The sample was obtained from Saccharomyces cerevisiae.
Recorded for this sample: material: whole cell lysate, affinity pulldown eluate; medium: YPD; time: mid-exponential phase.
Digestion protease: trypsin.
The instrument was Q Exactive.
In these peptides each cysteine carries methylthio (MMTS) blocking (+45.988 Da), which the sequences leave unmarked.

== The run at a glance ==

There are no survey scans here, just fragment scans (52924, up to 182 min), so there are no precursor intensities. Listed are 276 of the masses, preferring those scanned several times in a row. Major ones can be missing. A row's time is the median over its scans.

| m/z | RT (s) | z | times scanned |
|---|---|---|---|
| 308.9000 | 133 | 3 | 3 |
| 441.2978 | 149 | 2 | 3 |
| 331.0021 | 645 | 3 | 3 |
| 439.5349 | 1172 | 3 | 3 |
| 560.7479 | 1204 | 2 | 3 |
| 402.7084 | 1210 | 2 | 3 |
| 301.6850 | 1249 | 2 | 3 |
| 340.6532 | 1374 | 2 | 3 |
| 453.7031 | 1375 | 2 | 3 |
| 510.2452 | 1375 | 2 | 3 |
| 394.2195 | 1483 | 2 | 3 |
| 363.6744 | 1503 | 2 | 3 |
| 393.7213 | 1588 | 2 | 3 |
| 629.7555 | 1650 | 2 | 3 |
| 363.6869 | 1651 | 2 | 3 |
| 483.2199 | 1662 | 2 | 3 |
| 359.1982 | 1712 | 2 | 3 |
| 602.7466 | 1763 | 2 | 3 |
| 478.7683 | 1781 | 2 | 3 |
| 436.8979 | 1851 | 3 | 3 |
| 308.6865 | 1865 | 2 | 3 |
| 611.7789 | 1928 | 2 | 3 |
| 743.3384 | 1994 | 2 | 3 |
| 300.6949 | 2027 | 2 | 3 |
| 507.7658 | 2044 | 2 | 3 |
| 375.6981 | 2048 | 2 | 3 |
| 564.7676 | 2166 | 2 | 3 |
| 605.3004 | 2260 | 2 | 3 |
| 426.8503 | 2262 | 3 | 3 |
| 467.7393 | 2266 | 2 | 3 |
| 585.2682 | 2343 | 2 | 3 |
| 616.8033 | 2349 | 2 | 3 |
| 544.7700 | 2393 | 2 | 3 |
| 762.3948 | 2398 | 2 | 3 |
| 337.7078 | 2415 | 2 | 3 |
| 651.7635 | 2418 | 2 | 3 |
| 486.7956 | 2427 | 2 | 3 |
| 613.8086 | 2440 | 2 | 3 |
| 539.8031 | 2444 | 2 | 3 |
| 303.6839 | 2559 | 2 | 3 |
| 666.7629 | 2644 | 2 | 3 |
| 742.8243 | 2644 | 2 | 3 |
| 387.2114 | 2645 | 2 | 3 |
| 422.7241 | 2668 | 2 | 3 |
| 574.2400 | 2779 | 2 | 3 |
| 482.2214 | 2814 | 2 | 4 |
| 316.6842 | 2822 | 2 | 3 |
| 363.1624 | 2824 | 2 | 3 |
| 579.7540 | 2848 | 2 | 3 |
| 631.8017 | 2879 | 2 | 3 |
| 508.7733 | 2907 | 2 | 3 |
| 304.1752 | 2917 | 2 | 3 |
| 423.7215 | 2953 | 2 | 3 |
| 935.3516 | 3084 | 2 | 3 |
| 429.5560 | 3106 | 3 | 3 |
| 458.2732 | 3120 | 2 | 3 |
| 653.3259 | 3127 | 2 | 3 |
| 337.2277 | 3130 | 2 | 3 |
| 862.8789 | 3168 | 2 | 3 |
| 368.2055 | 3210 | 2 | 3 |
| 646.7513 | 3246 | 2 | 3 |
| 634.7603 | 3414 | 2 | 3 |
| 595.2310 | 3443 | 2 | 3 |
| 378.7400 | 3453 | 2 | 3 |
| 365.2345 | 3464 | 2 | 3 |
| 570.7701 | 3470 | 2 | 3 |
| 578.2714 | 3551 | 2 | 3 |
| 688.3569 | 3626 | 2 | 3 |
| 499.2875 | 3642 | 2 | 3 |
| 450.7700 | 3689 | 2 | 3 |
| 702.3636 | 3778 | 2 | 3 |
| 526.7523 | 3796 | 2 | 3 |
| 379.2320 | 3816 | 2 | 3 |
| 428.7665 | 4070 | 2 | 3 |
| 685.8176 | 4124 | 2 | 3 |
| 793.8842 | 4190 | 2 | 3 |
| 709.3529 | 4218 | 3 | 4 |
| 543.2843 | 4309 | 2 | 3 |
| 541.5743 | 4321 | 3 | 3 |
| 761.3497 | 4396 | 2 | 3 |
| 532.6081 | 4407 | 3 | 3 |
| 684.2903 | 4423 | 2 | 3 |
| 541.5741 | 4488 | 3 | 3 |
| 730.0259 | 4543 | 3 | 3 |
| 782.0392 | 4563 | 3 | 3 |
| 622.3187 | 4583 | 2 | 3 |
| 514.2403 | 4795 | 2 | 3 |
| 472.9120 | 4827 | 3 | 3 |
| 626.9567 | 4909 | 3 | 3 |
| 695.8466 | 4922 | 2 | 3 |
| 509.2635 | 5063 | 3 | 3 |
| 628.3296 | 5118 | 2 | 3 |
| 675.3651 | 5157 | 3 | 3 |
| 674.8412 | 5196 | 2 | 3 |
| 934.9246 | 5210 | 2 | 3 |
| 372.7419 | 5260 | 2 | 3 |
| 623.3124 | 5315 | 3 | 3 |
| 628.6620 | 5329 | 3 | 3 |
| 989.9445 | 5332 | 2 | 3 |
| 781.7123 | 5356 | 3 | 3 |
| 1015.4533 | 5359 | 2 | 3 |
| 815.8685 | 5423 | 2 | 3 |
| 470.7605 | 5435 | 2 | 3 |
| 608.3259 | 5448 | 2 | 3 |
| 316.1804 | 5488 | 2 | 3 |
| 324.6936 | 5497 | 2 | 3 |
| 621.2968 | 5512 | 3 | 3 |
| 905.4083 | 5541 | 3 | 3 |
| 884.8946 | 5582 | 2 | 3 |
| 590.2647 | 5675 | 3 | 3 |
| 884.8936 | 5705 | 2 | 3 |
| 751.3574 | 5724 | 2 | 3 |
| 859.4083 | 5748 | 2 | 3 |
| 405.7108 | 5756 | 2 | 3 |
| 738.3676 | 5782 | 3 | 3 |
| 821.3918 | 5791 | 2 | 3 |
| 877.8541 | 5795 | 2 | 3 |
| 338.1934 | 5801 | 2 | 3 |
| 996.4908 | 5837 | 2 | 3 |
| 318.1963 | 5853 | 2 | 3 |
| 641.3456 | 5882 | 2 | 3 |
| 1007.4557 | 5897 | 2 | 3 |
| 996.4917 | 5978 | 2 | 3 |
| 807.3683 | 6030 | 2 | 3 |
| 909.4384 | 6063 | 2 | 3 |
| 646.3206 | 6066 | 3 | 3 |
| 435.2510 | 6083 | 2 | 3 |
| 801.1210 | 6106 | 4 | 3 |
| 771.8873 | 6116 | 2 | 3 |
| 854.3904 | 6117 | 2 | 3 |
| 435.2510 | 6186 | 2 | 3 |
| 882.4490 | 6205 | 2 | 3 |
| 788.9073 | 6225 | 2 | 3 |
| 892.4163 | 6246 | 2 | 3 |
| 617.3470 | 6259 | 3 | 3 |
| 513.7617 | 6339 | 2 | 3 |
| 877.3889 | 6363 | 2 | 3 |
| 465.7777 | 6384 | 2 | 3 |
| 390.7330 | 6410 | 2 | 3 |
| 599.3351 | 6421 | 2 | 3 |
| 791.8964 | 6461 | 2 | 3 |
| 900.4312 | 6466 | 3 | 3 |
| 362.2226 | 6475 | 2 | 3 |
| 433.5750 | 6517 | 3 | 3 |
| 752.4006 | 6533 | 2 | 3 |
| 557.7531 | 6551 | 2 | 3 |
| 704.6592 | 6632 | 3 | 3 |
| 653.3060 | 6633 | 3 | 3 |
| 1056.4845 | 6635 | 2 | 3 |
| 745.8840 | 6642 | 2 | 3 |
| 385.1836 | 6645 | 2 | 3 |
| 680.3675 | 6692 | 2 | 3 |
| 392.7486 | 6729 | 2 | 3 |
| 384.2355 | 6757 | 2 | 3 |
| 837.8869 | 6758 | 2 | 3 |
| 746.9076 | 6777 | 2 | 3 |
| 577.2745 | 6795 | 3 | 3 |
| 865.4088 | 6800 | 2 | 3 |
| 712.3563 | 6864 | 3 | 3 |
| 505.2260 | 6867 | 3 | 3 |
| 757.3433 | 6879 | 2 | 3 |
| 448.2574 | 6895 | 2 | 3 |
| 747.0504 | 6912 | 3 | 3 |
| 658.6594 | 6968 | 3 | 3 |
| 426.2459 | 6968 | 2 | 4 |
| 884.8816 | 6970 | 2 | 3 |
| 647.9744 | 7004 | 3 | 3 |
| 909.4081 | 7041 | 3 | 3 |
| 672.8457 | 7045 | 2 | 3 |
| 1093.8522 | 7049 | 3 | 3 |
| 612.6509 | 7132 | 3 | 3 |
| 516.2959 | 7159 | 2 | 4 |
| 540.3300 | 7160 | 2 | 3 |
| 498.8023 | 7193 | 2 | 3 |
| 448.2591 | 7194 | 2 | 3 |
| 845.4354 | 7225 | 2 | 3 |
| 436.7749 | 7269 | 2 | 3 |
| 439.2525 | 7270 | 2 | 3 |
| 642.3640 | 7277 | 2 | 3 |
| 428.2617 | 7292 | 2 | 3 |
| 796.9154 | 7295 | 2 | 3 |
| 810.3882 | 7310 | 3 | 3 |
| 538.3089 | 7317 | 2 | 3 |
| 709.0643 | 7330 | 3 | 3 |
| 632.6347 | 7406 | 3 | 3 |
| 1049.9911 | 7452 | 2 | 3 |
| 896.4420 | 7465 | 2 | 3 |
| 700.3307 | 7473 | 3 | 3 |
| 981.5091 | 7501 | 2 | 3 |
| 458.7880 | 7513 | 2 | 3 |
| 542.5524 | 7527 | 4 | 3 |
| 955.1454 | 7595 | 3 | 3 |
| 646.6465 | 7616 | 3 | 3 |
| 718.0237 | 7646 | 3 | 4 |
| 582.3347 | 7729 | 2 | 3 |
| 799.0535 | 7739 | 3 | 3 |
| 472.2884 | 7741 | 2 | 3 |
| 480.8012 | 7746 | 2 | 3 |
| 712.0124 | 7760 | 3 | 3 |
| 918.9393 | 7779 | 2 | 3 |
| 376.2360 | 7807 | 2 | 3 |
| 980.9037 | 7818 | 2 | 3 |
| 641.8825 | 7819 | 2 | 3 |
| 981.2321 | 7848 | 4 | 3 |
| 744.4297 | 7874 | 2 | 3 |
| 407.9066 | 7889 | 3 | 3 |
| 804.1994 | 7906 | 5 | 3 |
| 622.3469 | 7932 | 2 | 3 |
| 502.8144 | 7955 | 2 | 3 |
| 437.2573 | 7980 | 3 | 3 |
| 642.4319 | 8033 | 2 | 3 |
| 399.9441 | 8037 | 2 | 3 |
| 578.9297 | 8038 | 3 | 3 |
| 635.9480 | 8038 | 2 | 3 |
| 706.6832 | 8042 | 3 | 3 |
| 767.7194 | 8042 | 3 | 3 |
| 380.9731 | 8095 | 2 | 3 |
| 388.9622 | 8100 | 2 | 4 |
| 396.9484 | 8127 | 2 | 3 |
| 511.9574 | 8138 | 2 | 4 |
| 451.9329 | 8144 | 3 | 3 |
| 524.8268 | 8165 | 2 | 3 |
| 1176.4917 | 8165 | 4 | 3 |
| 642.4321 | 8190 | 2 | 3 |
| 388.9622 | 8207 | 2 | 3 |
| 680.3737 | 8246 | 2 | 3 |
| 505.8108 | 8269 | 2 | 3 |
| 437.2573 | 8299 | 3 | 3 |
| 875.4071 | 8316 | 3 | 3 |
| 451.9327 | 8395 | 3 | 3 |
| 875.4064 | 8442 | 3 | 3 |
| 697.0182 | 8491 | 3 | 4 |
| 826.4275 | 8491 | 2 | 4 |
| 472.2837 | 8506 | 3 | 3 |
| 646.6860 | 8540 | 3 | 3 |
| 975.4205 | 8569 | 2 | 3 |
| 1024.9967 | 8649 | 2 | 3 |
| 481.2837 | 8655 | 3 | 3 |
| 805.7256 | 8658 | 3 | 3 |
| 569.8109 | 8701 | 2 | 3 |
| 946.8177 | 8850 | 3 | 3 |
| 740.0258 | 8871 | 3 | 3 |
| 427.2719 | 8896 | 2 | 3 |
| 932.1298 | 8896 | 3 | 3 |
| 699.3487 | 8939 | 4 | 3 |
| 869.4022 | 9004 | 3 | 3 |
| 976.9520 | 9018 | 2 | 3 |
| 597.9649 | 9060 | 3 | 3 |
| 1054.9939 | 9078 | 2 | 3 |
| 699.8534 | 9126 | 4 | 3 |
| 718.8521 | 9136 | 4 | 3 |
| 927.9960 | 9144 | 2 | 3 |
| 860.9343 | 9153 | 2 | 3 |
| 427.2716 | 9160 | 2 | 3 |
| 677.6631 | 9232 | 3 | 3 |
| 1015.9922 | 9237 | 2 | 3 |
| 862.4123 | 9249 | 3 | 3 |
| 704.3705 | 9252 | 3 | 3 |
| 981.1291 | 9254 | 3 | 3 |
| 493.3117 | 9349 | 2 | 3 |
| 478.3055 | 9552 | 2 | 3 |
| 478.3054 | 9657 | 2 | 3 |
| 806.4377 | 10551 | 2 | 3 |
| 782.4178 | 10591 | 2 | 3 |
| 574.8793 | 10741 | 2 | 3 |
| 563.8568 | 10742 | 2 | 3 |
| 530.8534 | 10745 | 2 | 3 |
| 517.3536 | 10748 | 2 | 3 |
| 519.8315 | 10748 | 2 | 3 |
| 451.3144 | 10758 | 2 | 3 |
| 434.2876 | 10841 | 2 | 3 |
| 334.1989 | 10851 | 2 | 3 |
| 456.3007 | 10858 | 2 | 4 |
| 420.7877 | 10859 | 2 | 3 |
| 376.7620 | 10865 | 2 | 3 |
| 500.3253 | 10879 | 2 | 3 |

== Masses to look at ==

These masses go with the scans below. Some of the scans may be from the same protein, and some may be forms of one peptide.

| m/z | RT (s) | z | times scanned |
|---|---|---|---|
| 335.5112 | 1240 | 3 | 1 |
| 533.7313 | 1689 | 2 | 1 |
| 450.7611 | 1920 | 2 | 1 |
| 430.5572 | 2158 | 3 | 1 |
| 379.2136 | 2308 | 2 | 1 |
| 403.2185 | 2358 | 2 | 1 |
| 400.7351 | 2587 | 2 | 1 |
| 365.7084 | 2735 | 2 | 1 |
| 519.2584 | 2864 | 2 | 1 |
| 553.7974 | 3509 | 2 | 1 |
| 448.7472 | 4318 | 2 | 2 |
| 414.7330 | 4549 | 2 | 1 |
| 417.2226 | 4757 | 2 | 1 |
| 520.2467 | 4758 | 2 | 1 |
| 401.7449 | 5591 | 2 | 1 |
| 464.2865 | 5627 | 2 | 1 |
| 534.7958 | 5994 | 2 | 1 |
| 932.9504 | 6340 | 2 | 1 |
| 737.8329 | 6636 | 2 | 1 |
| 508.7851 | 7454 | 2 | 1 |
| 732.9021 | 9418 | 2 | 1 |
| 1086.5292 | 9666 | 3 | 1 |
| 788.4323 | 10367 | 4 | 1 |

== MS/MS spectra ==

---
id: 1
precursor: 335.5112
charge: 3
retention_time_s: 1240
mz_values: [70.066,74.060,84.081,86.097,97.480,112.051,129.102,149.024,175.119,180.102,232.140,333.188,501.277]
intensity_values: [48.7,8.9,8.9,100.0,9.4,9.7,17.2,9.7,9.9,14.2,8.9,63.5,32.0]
Likeliest peptide: IM[Oxidation]KDPATGR [0.98]
From: Nuclear polyadenylated RNA-binding protein 4 (HRP1, Q99383)
Peak identities:
imm. P 70.066
imm. T 74.060
imm. K-NH3 84.081
imm. L/I 86.097
y1 175.119
y2 232.140
y3 333.188
y5 501.277

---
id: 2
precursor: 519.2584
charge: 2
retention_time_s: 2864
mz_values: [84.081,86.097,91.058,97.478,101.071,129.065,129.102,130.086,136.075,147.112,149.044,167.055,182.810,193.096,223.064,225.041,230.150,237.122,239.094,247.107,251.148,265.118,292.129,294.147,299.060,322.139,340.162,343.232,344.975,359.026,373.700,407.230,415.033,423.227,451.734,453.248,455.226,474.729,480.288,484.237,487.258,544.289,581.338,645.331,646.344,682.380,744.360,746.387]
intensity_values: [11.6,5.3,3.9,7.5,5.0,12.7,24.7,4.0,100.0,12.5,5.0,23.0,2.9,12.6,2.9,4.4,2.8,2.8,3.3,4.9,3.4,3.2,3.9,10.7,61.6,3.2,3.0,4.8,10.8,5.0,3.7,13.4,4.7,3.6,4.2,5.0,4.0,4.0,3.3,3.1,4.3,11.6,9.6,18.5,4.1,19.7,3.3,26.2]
Likeliest peptide: AGYTTHLM[Oxidation]K [0.99]
From: Small ribosomal subunit protein eS17B (RPS17B, P14127) (or a close relative)
Peak identities:
imm. K-NH3 84.081
imm. L/I 86.097
a2 101.071
b2 129.065
y1-H2O 129.102
y1-NH3 130.086
imm. Y 136.075
y1 147.112
y2-CH4SO 230.150
internal YT-CO 237.122
internal YT-H2O 247.107
internal HL 251.148
internal YT 265.118
b3 292.129
y2 294.147
internal GYT 322.139
internal TTH 340.162
y3-CH4SO 343.232
y6++ 373.700
y3 407.230
y7-CH4SO++ 423.227
y7++ 455.226
y8-H2O++ 474.729
y4-CH4SO 480.288
precursor-CH4SO++ 487.258
y4 544.289
y5-CH4SO 581.338
y5 645.331
b7 744.360
y6 746.387

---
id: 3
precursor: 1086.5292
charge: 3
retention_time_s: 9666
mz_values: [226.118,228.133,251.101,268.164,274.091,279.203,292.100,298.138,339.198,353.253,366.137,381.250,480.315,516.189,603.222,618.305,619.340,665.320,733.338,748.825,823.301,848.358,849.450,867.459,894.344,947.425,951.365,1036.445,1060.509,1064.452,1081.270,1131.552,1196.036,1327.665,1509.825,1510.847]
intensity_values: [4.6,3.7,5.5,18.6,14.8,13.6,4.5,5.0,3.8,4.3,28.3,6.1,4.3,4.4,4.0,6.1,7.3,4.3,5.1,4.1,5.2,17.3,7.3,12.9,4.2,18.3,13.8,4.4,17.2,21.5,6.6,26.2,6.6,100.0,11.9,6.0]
Likeliest peptide: LVYSGVFTPPTACSYGAGLPVAIVDDQDEVK [0.90]
From: Protein YGP1 (YGP1, P38616)
Peak identities:
internal YS 251.101
internal GLP 268.164
internal AGLP 339.198
internal LPVA 381.250
internal PVAIV 480.315
internal PPTAC 516.189
internal PPTACS 603.222
y5 618.305
b6 619.340
y6 733.338
y7 848.358
b8-H2O 849.450
b8 867.459
y8 947.425
y9 1060.509
y10 1131.552
y12 1327.665

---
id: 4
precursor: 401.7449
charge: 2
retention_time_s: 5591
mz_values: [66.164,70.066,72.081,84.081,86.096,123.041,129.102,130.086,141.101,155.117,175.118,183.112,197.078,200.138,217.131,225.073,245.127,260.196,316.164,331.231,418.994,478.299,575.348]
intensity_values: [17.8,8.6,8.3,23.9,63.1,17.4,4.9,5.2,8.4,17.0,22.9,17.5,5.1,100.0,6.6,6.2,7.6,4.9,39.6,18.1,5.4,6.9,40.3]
Likeliest peptide: NIPFAIK [0.98]
From: RNA-binding protein PIN4 (PIN4, P34217)
Peak identities:
imm. P 70.066
imm. K-NH3 84.081
imm. L/I 86.096
y1-H2O 129.102
y1-NH3 130.086
a2 200.138
internal PF 245.127
y2 260.196
internal PFA 316.164
y3 331.231
y4 478.299
y5 575.348

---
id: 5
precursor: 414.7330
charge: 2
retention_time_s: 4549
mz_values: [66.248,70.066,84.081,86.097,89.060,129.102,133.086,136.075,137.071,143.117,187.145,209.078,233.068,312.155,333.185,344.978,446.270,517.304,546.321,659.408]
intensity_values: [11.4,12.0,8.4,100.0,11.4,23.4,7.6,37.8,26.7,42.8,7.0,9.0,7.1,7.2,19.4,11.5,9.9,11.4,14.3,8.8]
Likeliest peptide: [Gln->pyro-Glu]-QSLALTGR [0.90]
From: eIF-2-alpha kinase activator GCN1 (GCN1, P33892)
Peak identities:
imm. L/I 86.097
b3 312.155
y3 333.185
y4 446.270
y5 517.304

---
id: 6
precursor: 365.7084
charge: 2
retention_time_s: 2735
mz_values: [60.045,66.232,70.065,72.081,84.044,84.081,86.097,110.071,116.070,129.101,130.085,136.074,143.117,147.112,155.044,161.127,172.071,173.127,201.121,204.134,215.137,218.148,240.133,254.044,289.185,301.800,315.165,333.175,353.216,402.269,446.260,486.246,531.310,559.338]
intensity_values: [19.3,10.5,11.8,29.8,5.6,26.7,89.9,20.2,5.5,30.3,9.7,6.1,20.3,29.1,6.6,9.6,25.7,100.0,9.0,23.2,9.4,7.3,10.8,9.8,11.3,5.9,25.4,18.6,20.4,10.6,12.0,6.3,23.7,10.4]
Likeliest peptide: GNLLEGK [0.99]
From: 26S proteasome regulatory subunit RPN2 (RPN2, P32565)
Peak identities:
imm. E-H2O 84.044
imm. K-NH3 84.081
imm. L/I 86.097
y1-H2O 129.101
y1-NH3 130.085
y1 147.112
b2-NH3 155.044
b2 172.071
y2 204.134
y3-H2O 315.165
y3 333.175
y4 446.260
y5 559.338

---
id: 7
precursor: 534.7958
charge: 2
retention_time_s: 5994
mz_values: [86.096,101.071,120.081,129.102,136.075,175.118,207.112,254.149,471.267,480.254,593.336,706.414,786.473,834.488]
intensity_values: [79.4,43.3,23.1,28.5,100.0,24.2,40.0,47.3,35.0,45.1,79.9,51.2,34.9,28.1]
Likeliest peptide: YAQIITFGR [0.99]
From: Cell wall assembly regulator SMI1 (SMI1, P32566)
Peak identities:
imm. L/I 86.096
imm. Q 101.071
imm. F 120.081
imm. Y 136.075
y1 175.118
a2 207.112
y4 480.254
y5 593.336
y6 706.414
y7 834.488

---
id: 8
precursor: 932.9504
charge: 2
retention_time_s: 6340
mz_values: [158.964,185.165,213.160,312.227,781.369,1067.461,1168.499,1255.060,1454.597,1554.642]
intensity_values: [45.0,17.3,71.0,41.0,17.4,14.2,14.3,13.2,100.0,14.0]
Likeliest peptide: VIVVGGGDTGNDCLGTSVR [0.90]
From: Glutamate synthase [NADH] (GLT1, Q12680)
Peak identities:
a2 185.165
b2 213.160
b3 312.227
y7 781.369
y10 1067.461
y11 1168.499
y15 1454.597

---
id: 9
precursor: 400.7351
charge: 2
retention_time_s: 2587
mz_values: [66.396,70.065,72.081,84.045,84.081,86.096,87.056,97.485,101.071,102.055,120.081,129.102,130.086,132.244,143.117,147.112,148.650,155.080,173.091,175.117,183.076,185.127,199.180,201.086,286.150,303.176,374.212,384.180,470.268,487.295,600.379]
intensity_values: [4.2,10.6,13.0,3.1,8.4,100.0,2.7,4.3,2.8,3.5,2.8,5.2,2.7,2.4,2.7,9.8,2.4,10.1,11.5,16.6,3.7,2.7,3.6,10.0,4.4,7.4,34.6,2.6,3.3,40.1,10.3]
Likeliest peptide: EAILAQR [0.99]
From: Ribosomal RNA-processing protein 14 (RRP14, P36080)
Peak identities:
imm. E-H2O 84.045
imm. L/I 86.096
imm. Q 101.071
a1 102.055
a2 173.091
y1 175.117
b2-H2O 183.076
internal AI 185.127
b2 201.086
y2-NH3 286.150
y2 303.176
y3 374.212
y4-NH3 470.268
y4 487.295
y5 600.379

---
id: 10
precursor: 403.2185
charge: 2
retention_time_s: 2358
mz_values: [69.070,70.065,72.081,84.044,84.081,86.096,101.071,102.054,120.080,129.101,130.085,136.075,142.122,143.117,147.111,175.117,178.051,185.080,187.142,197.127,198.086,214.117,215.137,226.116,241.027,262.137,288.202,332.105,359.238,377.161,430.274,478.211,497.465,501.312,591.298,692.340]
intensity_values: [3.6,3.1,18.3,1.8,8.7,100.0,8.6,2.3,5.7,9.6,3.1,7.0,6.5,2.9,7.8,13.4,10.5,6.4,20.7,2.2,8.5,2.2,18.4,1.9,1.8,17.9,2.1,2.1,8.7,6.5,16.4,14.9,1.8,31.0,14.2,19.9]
Likeliest peptide: ITLDTDK [0.95]
From: Bifunctional purine biosynthetic protein ADE5,7 (ADE57, P07244)
Peak identities:
imm. K-NH3 84.081
imm. L/I 86.096
y1-H2O 129.101
y1-NH3 130.085
y1 147.111
a2 187.142
b2-H2O 197.127
b2 215.137
y2 262.137
internal DTD 332.105
y4 478.211
y5 591.298
y6 692.340

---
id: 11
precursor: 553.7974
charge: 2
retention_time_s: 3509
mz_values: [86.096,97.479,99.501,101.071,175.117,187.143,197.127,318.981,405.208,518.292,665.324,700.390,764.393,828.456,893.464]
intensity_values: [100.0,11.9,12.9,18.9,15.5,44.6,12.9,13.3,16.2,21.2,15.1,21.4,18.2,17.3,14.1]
Likeliest peptide: LTQVM[Oxidation]ITER [0.99]
From: Protein MAK16 (MAK16, P10962)
Peak identities:
imm. L/I 86.096
imm. Q 101.071
y1 175.117
a2 187.143
b2-H2O 197.127
y3 405.208
y4 518.292
y5 665.324
y6-CH4SO 700.390
y6 764.393
y7-CH4SO 828.456

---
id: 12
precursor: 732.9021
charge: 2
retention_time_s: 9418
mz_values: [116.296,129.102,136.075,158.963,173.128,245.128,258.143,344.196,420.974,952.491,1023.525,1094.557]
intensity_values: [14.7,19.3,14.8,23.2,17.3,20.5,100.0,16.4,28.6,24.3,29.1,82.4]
Likeliest peptide: SGLLAAESIFESIK [0.90]
From: Probable electron transfer flavoprotein-ubiquinone oxidoreductase, mitochondrial (CIR2, Q08822)
Peak identities:
y1-H2O 129.102
b3 258.143
y8 952.491
y9 1023.525
y10 1094.557

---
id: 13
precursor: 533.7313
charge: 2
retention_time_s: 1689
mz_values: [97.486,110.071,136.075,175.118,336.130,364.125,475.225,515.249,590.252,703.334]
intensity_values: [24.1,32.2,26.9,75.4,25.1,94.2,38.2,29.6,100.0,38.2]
Likeliest peptide: [Gln->pyro-Glu]-QDHIDNADR [0.99]
From: Aspartokinase (HOM3, P10869)
Peak identities:
imm. H 110.071
y1 175.118
a3 336.130
b3 364.125
y4 475.225
y5 590.252
y6 703.334

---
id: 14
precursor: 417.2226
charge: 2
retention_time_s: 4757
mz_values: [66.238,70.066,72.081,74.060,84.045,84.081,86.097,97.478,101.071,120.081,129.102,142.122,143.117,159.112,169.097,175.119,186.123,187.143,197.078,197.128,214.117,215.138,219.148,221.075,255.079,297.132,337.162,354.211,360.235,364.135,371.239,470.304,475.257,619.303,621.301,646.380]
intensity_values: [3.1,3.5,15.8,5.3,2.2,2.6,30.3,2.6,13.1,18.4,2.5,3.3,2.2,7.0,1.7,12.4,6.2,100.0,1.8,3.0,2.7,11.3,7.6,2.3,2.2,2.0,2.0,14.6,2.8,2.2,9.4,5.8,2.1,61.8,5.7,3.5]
Likeliest peptide: TICVPVR [0.95]
From: Vacuolar transporter chaperone complex subunit 4 (VTC4, P47075)
Peak identities:
imm. P 70.066
imm. V 72.081
a1 74.060
imm. L/I 86.097
y1 175.119
a2 187.143
b2-H2O 197.128
b2 215.138
y3-NH3 354.211
b3 364.135
y3 371.239
y4 470.304
y5 619.303

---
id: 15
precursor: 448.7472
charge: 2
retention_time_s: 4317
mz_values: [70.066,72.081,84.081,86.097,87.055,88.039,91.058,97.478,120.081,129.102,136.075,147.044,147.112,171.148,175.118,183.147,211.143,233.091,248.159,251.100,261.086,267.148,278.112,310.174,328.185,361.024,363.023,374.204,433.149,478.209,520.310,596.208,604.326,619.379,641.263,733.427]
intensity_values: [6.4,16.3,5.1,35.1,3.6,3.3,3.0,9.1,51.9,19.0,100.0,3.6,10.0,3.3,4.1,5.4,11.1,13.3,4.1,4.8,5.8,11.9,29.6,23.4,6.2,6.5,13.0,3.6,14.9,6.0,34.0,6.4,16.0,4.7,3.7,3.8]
Likeliest peptide: YNVPIYK [0.99]
From: Seventh homolog of septin 1 (SHS1, Q07657)
Peak identities:
imm. P 70.066
imm. V 72.081
imm. K-NH3 84.081
imm. L/I 86.097
imm. N 87.055
y1-H2O 129.102
imm. Y 136.075
y1 147.112
internal PI-CO 183.147
internal PI 211.143
b2-NH3 261.086
b2 278.112
y2 310.174
internal PIY 374.204
y4 520.310
y5 619.379
y6 733.427

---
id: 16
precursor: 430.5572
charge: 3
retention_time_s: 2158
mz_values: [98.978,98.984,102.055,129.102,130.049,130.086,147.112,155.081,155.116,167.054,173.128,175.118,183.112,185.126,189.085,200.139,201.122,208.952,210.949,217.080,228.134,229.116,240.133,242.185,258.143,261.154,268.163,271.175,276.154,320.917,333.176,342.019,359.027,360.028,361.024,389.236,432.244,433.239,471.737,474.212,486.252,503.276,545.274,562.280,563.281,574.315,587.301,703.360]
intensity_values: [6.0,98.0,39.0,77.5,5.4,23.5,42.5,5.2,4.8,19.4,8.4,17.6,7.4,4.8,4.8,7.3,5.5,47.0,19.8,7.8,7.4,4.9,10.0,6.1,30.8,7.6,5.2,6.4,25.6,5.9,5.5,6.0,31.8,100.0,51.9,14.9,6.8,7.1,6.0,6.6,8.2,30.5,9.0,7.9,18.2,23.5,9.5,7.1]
Likeliest peptide: LKETDEANIEK [0.99]
From: Centromere-binding protein 1 (CBF1, P17106)
Peak identities:
imm. E 102.055
y1-H2O 129.102
y1-NH3 130.086
y1 147.112
b2 242.185
y2-H2O 258.143
y2 276.154
y3 389.236
y4-NH3 486.252
y4 503.276
y5 574.315
b5 587.301
y6 703.360

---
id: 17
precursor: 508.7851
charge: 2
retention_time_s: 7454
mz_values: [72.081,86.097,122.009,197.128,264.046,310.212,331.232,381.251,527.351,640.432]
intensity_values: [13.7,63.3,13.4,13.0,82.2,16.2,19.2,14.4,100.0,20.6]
Likeliest peptide: CNLIPVIAK [0.99]
From: Cell division control protein 3 (CDC3, P32457)
Peak identities:
imm. V 72.081
imm. L/I 86.097
a1 122.009
internal PV 197.128
b2 264.046
internal IPV 310.212
y3 331.232
internal PVIA 381.251
y5 527.351
y6 640.432

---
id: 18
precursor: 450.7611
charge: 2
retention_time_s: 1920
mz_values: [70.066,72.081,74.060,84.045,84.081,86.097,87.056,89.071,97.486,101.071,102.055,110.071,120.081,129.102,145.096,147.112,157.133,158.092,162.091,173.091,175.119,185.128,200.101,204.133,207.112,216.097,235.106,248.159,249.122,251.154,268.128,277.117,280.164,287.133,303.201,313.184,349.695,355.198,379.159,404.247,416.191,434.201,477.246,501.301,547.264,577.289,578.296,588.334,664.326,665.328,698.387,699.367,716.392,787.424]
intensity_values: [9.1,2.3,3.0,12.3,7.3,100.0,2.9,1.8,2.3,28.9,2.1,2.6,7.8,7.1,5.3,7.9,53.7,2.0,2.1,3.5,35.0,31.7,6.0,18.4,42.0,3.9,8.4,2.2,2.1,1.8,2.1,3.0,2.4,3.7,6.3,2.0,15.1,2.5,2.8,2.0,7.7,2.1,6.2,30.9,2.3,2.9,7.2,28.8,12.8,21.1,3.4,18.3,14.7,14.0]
Likeliest peptide: LAQSPTVGK [0.99]
From: Bifunctional purine biosynthetic protein ADE5,7 (ADE57, P07244)
Peak identities:
imm. P 70.066
imm. V 72.081
imm. T 74.060
imm. Q-NH3 84.045
imm. K-NH3 84.081
imm. L/I 86.097
imm. Q 101.071
y1-H2O 129.102
y1 147.112
a2 157.133
b2 185.128
internal AQ 200.101
y2 204.133
internal QS 216.097
y5++ 251.154
internal AQS 287.133
y3 303.201
b3 313.184
y7-H2O++ 349.695
internal PTVG 355.198
y4 404.247
y5 501.301
y6 588.334
y7-NH3 699.367
y7 716.392
y8 787.424

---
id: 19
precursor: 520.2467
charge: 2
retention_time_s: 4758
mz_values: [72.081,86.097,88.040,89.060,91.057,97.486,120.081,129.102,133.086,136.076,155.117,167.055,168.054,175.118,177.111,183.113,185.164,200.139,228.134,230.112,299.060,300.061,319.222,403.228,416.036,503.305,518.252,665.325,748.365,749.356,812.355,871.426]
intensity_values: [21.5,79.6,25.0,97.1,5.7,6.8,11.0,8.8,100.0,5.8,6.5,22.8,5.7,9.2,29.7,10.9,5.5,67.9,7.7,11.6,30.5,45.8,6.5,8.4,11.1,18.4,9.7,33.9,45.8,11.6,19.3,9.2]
Likeliest peptide: NIM[Oxidation]FDVER [0.99]
From: Seventh homolog of septin 1 (SHS1, Q07657)
Peak identities:
imm. V 72.081
imm. L/I 86.097
imm. D 88.040
imm. F 120.081
y1 175.118
a2 200.139
b2 228.134
y3 403.228
y4 518.252
y5 665.325
y6 812.355

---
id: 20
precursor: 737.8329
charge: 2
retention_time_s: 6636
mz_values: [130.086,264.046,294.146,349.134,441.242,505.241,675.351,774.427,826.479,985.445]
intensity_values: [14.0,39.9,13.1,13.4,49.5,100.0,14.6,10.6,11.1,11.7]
Likeliest peptide: CGGLLM[Oxidation]YGIPNM[Oxidation]K [0.90]
From: Glutamate synthase [NADH] (GLT1, Q12680)
Peak identities:
y1-NH3 130.086
b3 264.046
y2 294.146
y4-CH4SO 441.242
y4 505.241
y6 675.351
y8 985.445

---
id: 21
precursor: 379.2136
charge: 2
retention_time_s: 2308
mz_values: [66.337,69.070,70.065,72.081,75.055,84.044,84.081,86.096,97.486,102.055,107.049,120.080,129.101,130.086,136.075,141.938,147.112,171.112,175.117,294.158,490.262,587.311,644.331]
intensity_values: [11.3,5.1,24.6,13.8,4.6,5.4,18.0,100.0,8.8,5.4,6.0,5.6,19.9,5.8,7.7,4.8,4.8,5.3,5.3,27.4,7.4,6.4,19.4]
Likeliest peptide: IGPSVER [0.70] / something unlisted [0.30]
From: Altered inheritance of mitochondria protein 9, mitochondrial (AIM9, P40053), if the peptide is right
Peak identities:
imm. P 70.065
imm. V 72.081
imm. E-H2O 84.044
imm. L/I 86.096
imm. E 102.055
b2 171.112
y1 175.117
y5++ 294.158
y4 490.262
y5 587.311
y6 644.331

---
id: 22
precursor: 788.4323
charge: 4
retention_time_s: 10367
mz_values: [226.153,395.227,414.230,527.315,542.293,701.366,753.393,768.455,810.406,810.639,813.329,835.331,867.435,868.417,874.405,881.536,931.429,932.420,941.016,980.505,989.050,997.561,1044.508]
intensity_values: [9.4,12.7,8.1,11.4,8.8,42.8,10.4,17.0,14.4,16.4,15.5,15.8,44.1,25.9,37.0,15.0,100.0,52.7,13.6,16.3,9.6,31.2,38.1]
Likeliest peptide: VADKIQLIDNLLDKVDSIIIGGGM[Oxidation]AFTFK [0.90]
From: Phosphoglycerate kinase (PGK1, P00560)
Peak identities:
y3 395.227
b4 414.230
b5 527.315
y4 542.293
b7 768.455
y8-CH4SO 810.406
y9-CH4SO 867.435
y8 874.405
b8 881.536
y9 931.429
b17++ 941.016
b18-NH3++ 989.050
b18++ 997.561
y10 1044.508

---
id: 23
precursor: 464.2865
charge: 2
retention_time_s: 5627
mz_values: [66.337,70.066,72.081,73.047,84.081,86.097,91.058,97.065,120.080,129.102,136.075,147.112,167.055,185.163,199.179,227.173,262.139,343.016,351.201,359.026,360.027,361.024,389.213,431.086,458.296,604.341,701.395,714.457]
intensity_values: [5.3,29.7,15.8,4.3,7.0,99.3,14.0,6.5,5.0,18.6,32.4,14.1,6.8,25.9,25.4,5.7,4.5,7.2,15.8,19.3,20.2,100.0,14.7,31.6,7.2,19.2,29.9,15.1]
Likeliest peptide: ILPPVFNK [0.90]
From: Altered inheritance of mitochondria protein 9, mitochondrial (AIM9, P40053)
Peak identities:
imm. P 70.066
imm. V 72.081
imm. K-NH3 84.081
imm. L/I 86.097
imm. F 120.080
y1-H2O 129.102
y1 147.112
a2 199.179
b2 227.173
y6++ 351.201
y5 604.341
y6 701.395

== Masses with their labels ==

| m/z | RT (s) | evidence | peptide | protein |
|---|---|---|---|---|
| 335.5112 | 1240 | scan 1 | IM[Oxidation]KDPATGR | HRP1 |
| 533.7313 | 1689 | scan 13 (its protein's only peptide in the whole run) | [Gln->pyro-Glu]-QDHIDNADR | HOM3 (rests on one peptide) |
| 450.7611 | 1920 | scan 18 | LAQSPTVGK | ADE57 |
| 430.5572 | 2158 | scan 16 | LKETDEANIEK | CBF1 |
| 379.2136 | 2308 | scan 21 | IGPSVER (uncertain) | AIM9, if the peptide is right |
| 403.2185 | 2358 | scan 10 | ITLDTDK | ADE57 |
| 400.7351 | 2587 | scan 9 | EAILAQR | RRP14 |
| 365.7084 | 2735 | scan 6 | GNLLEGK | RPN2 |
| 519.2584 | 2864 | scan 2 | AGYTTHLM[Oxidation]K | RPS17B (or a close relative) |
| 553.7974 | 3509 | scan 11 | LTQVM[Oxidation]ITER | MAK16 |
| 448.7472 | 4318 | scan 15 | YNVPIYK | SHS1 |
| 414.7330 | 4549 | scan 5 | [Gln->pyro-Glu]-QSLALTGR | GCN1 |
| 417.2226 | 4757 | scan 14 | TICVPVR | VTC4 |
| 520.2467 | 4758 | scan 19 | NIM[Oxidation]FDVER | SHS1 |
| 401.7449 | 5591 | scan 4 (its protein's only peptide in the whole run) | NIPFAIK | PIN4 (rests on one peptide) |
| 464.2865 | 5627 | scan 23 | ILPPVFNK | AIM9 |
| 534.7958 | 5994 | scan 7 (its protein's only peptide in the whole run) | YAQIITFGR | SMI1 (rests on one peptide) |
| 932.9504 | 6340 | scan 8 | VIVVGGGDTGNDCLGTSVR | GLT1 |
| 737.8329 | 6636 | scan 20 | CGGLLM[Oxidation]YGIPNM[Oxidation]K | GLT1 |
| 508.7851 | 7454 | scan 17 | CNLIPVIAK | CDC3 |
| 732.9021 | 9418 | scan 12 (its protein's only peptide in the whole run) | SGLLAAESIFESIK | CIR2 (rests on one peptide) |
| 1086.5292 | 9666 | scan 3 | LVYSGVFTPPTACSYGAGLPVAIVDDQDEVK | YGP1 |
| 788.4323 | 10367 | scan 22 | VADKIQLIDNLLDKVDSIIIGGGM[Oxidation]AFTFK | PGK1 |

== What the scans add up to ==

- Scans 8 and 20: 2 peptides of Glutamate synthase [NADH] (GLT1, Q12680). These scans cover residues 1817-1829 and 1924-1942 of its 2145 residues.
- Scans 10 and 18: 2 peptides of Bifunctional purine biosynthetic protein ADE5,7 (ADE57, P07244). These scans cover residues 20-28 and 366-372 of its 802 residues.
- Scans 15 and 19: 2 peptides of Seventh homolog of septin 1 (SHS1, Q07657). These scans cover residues 233-247 of its 551 residues.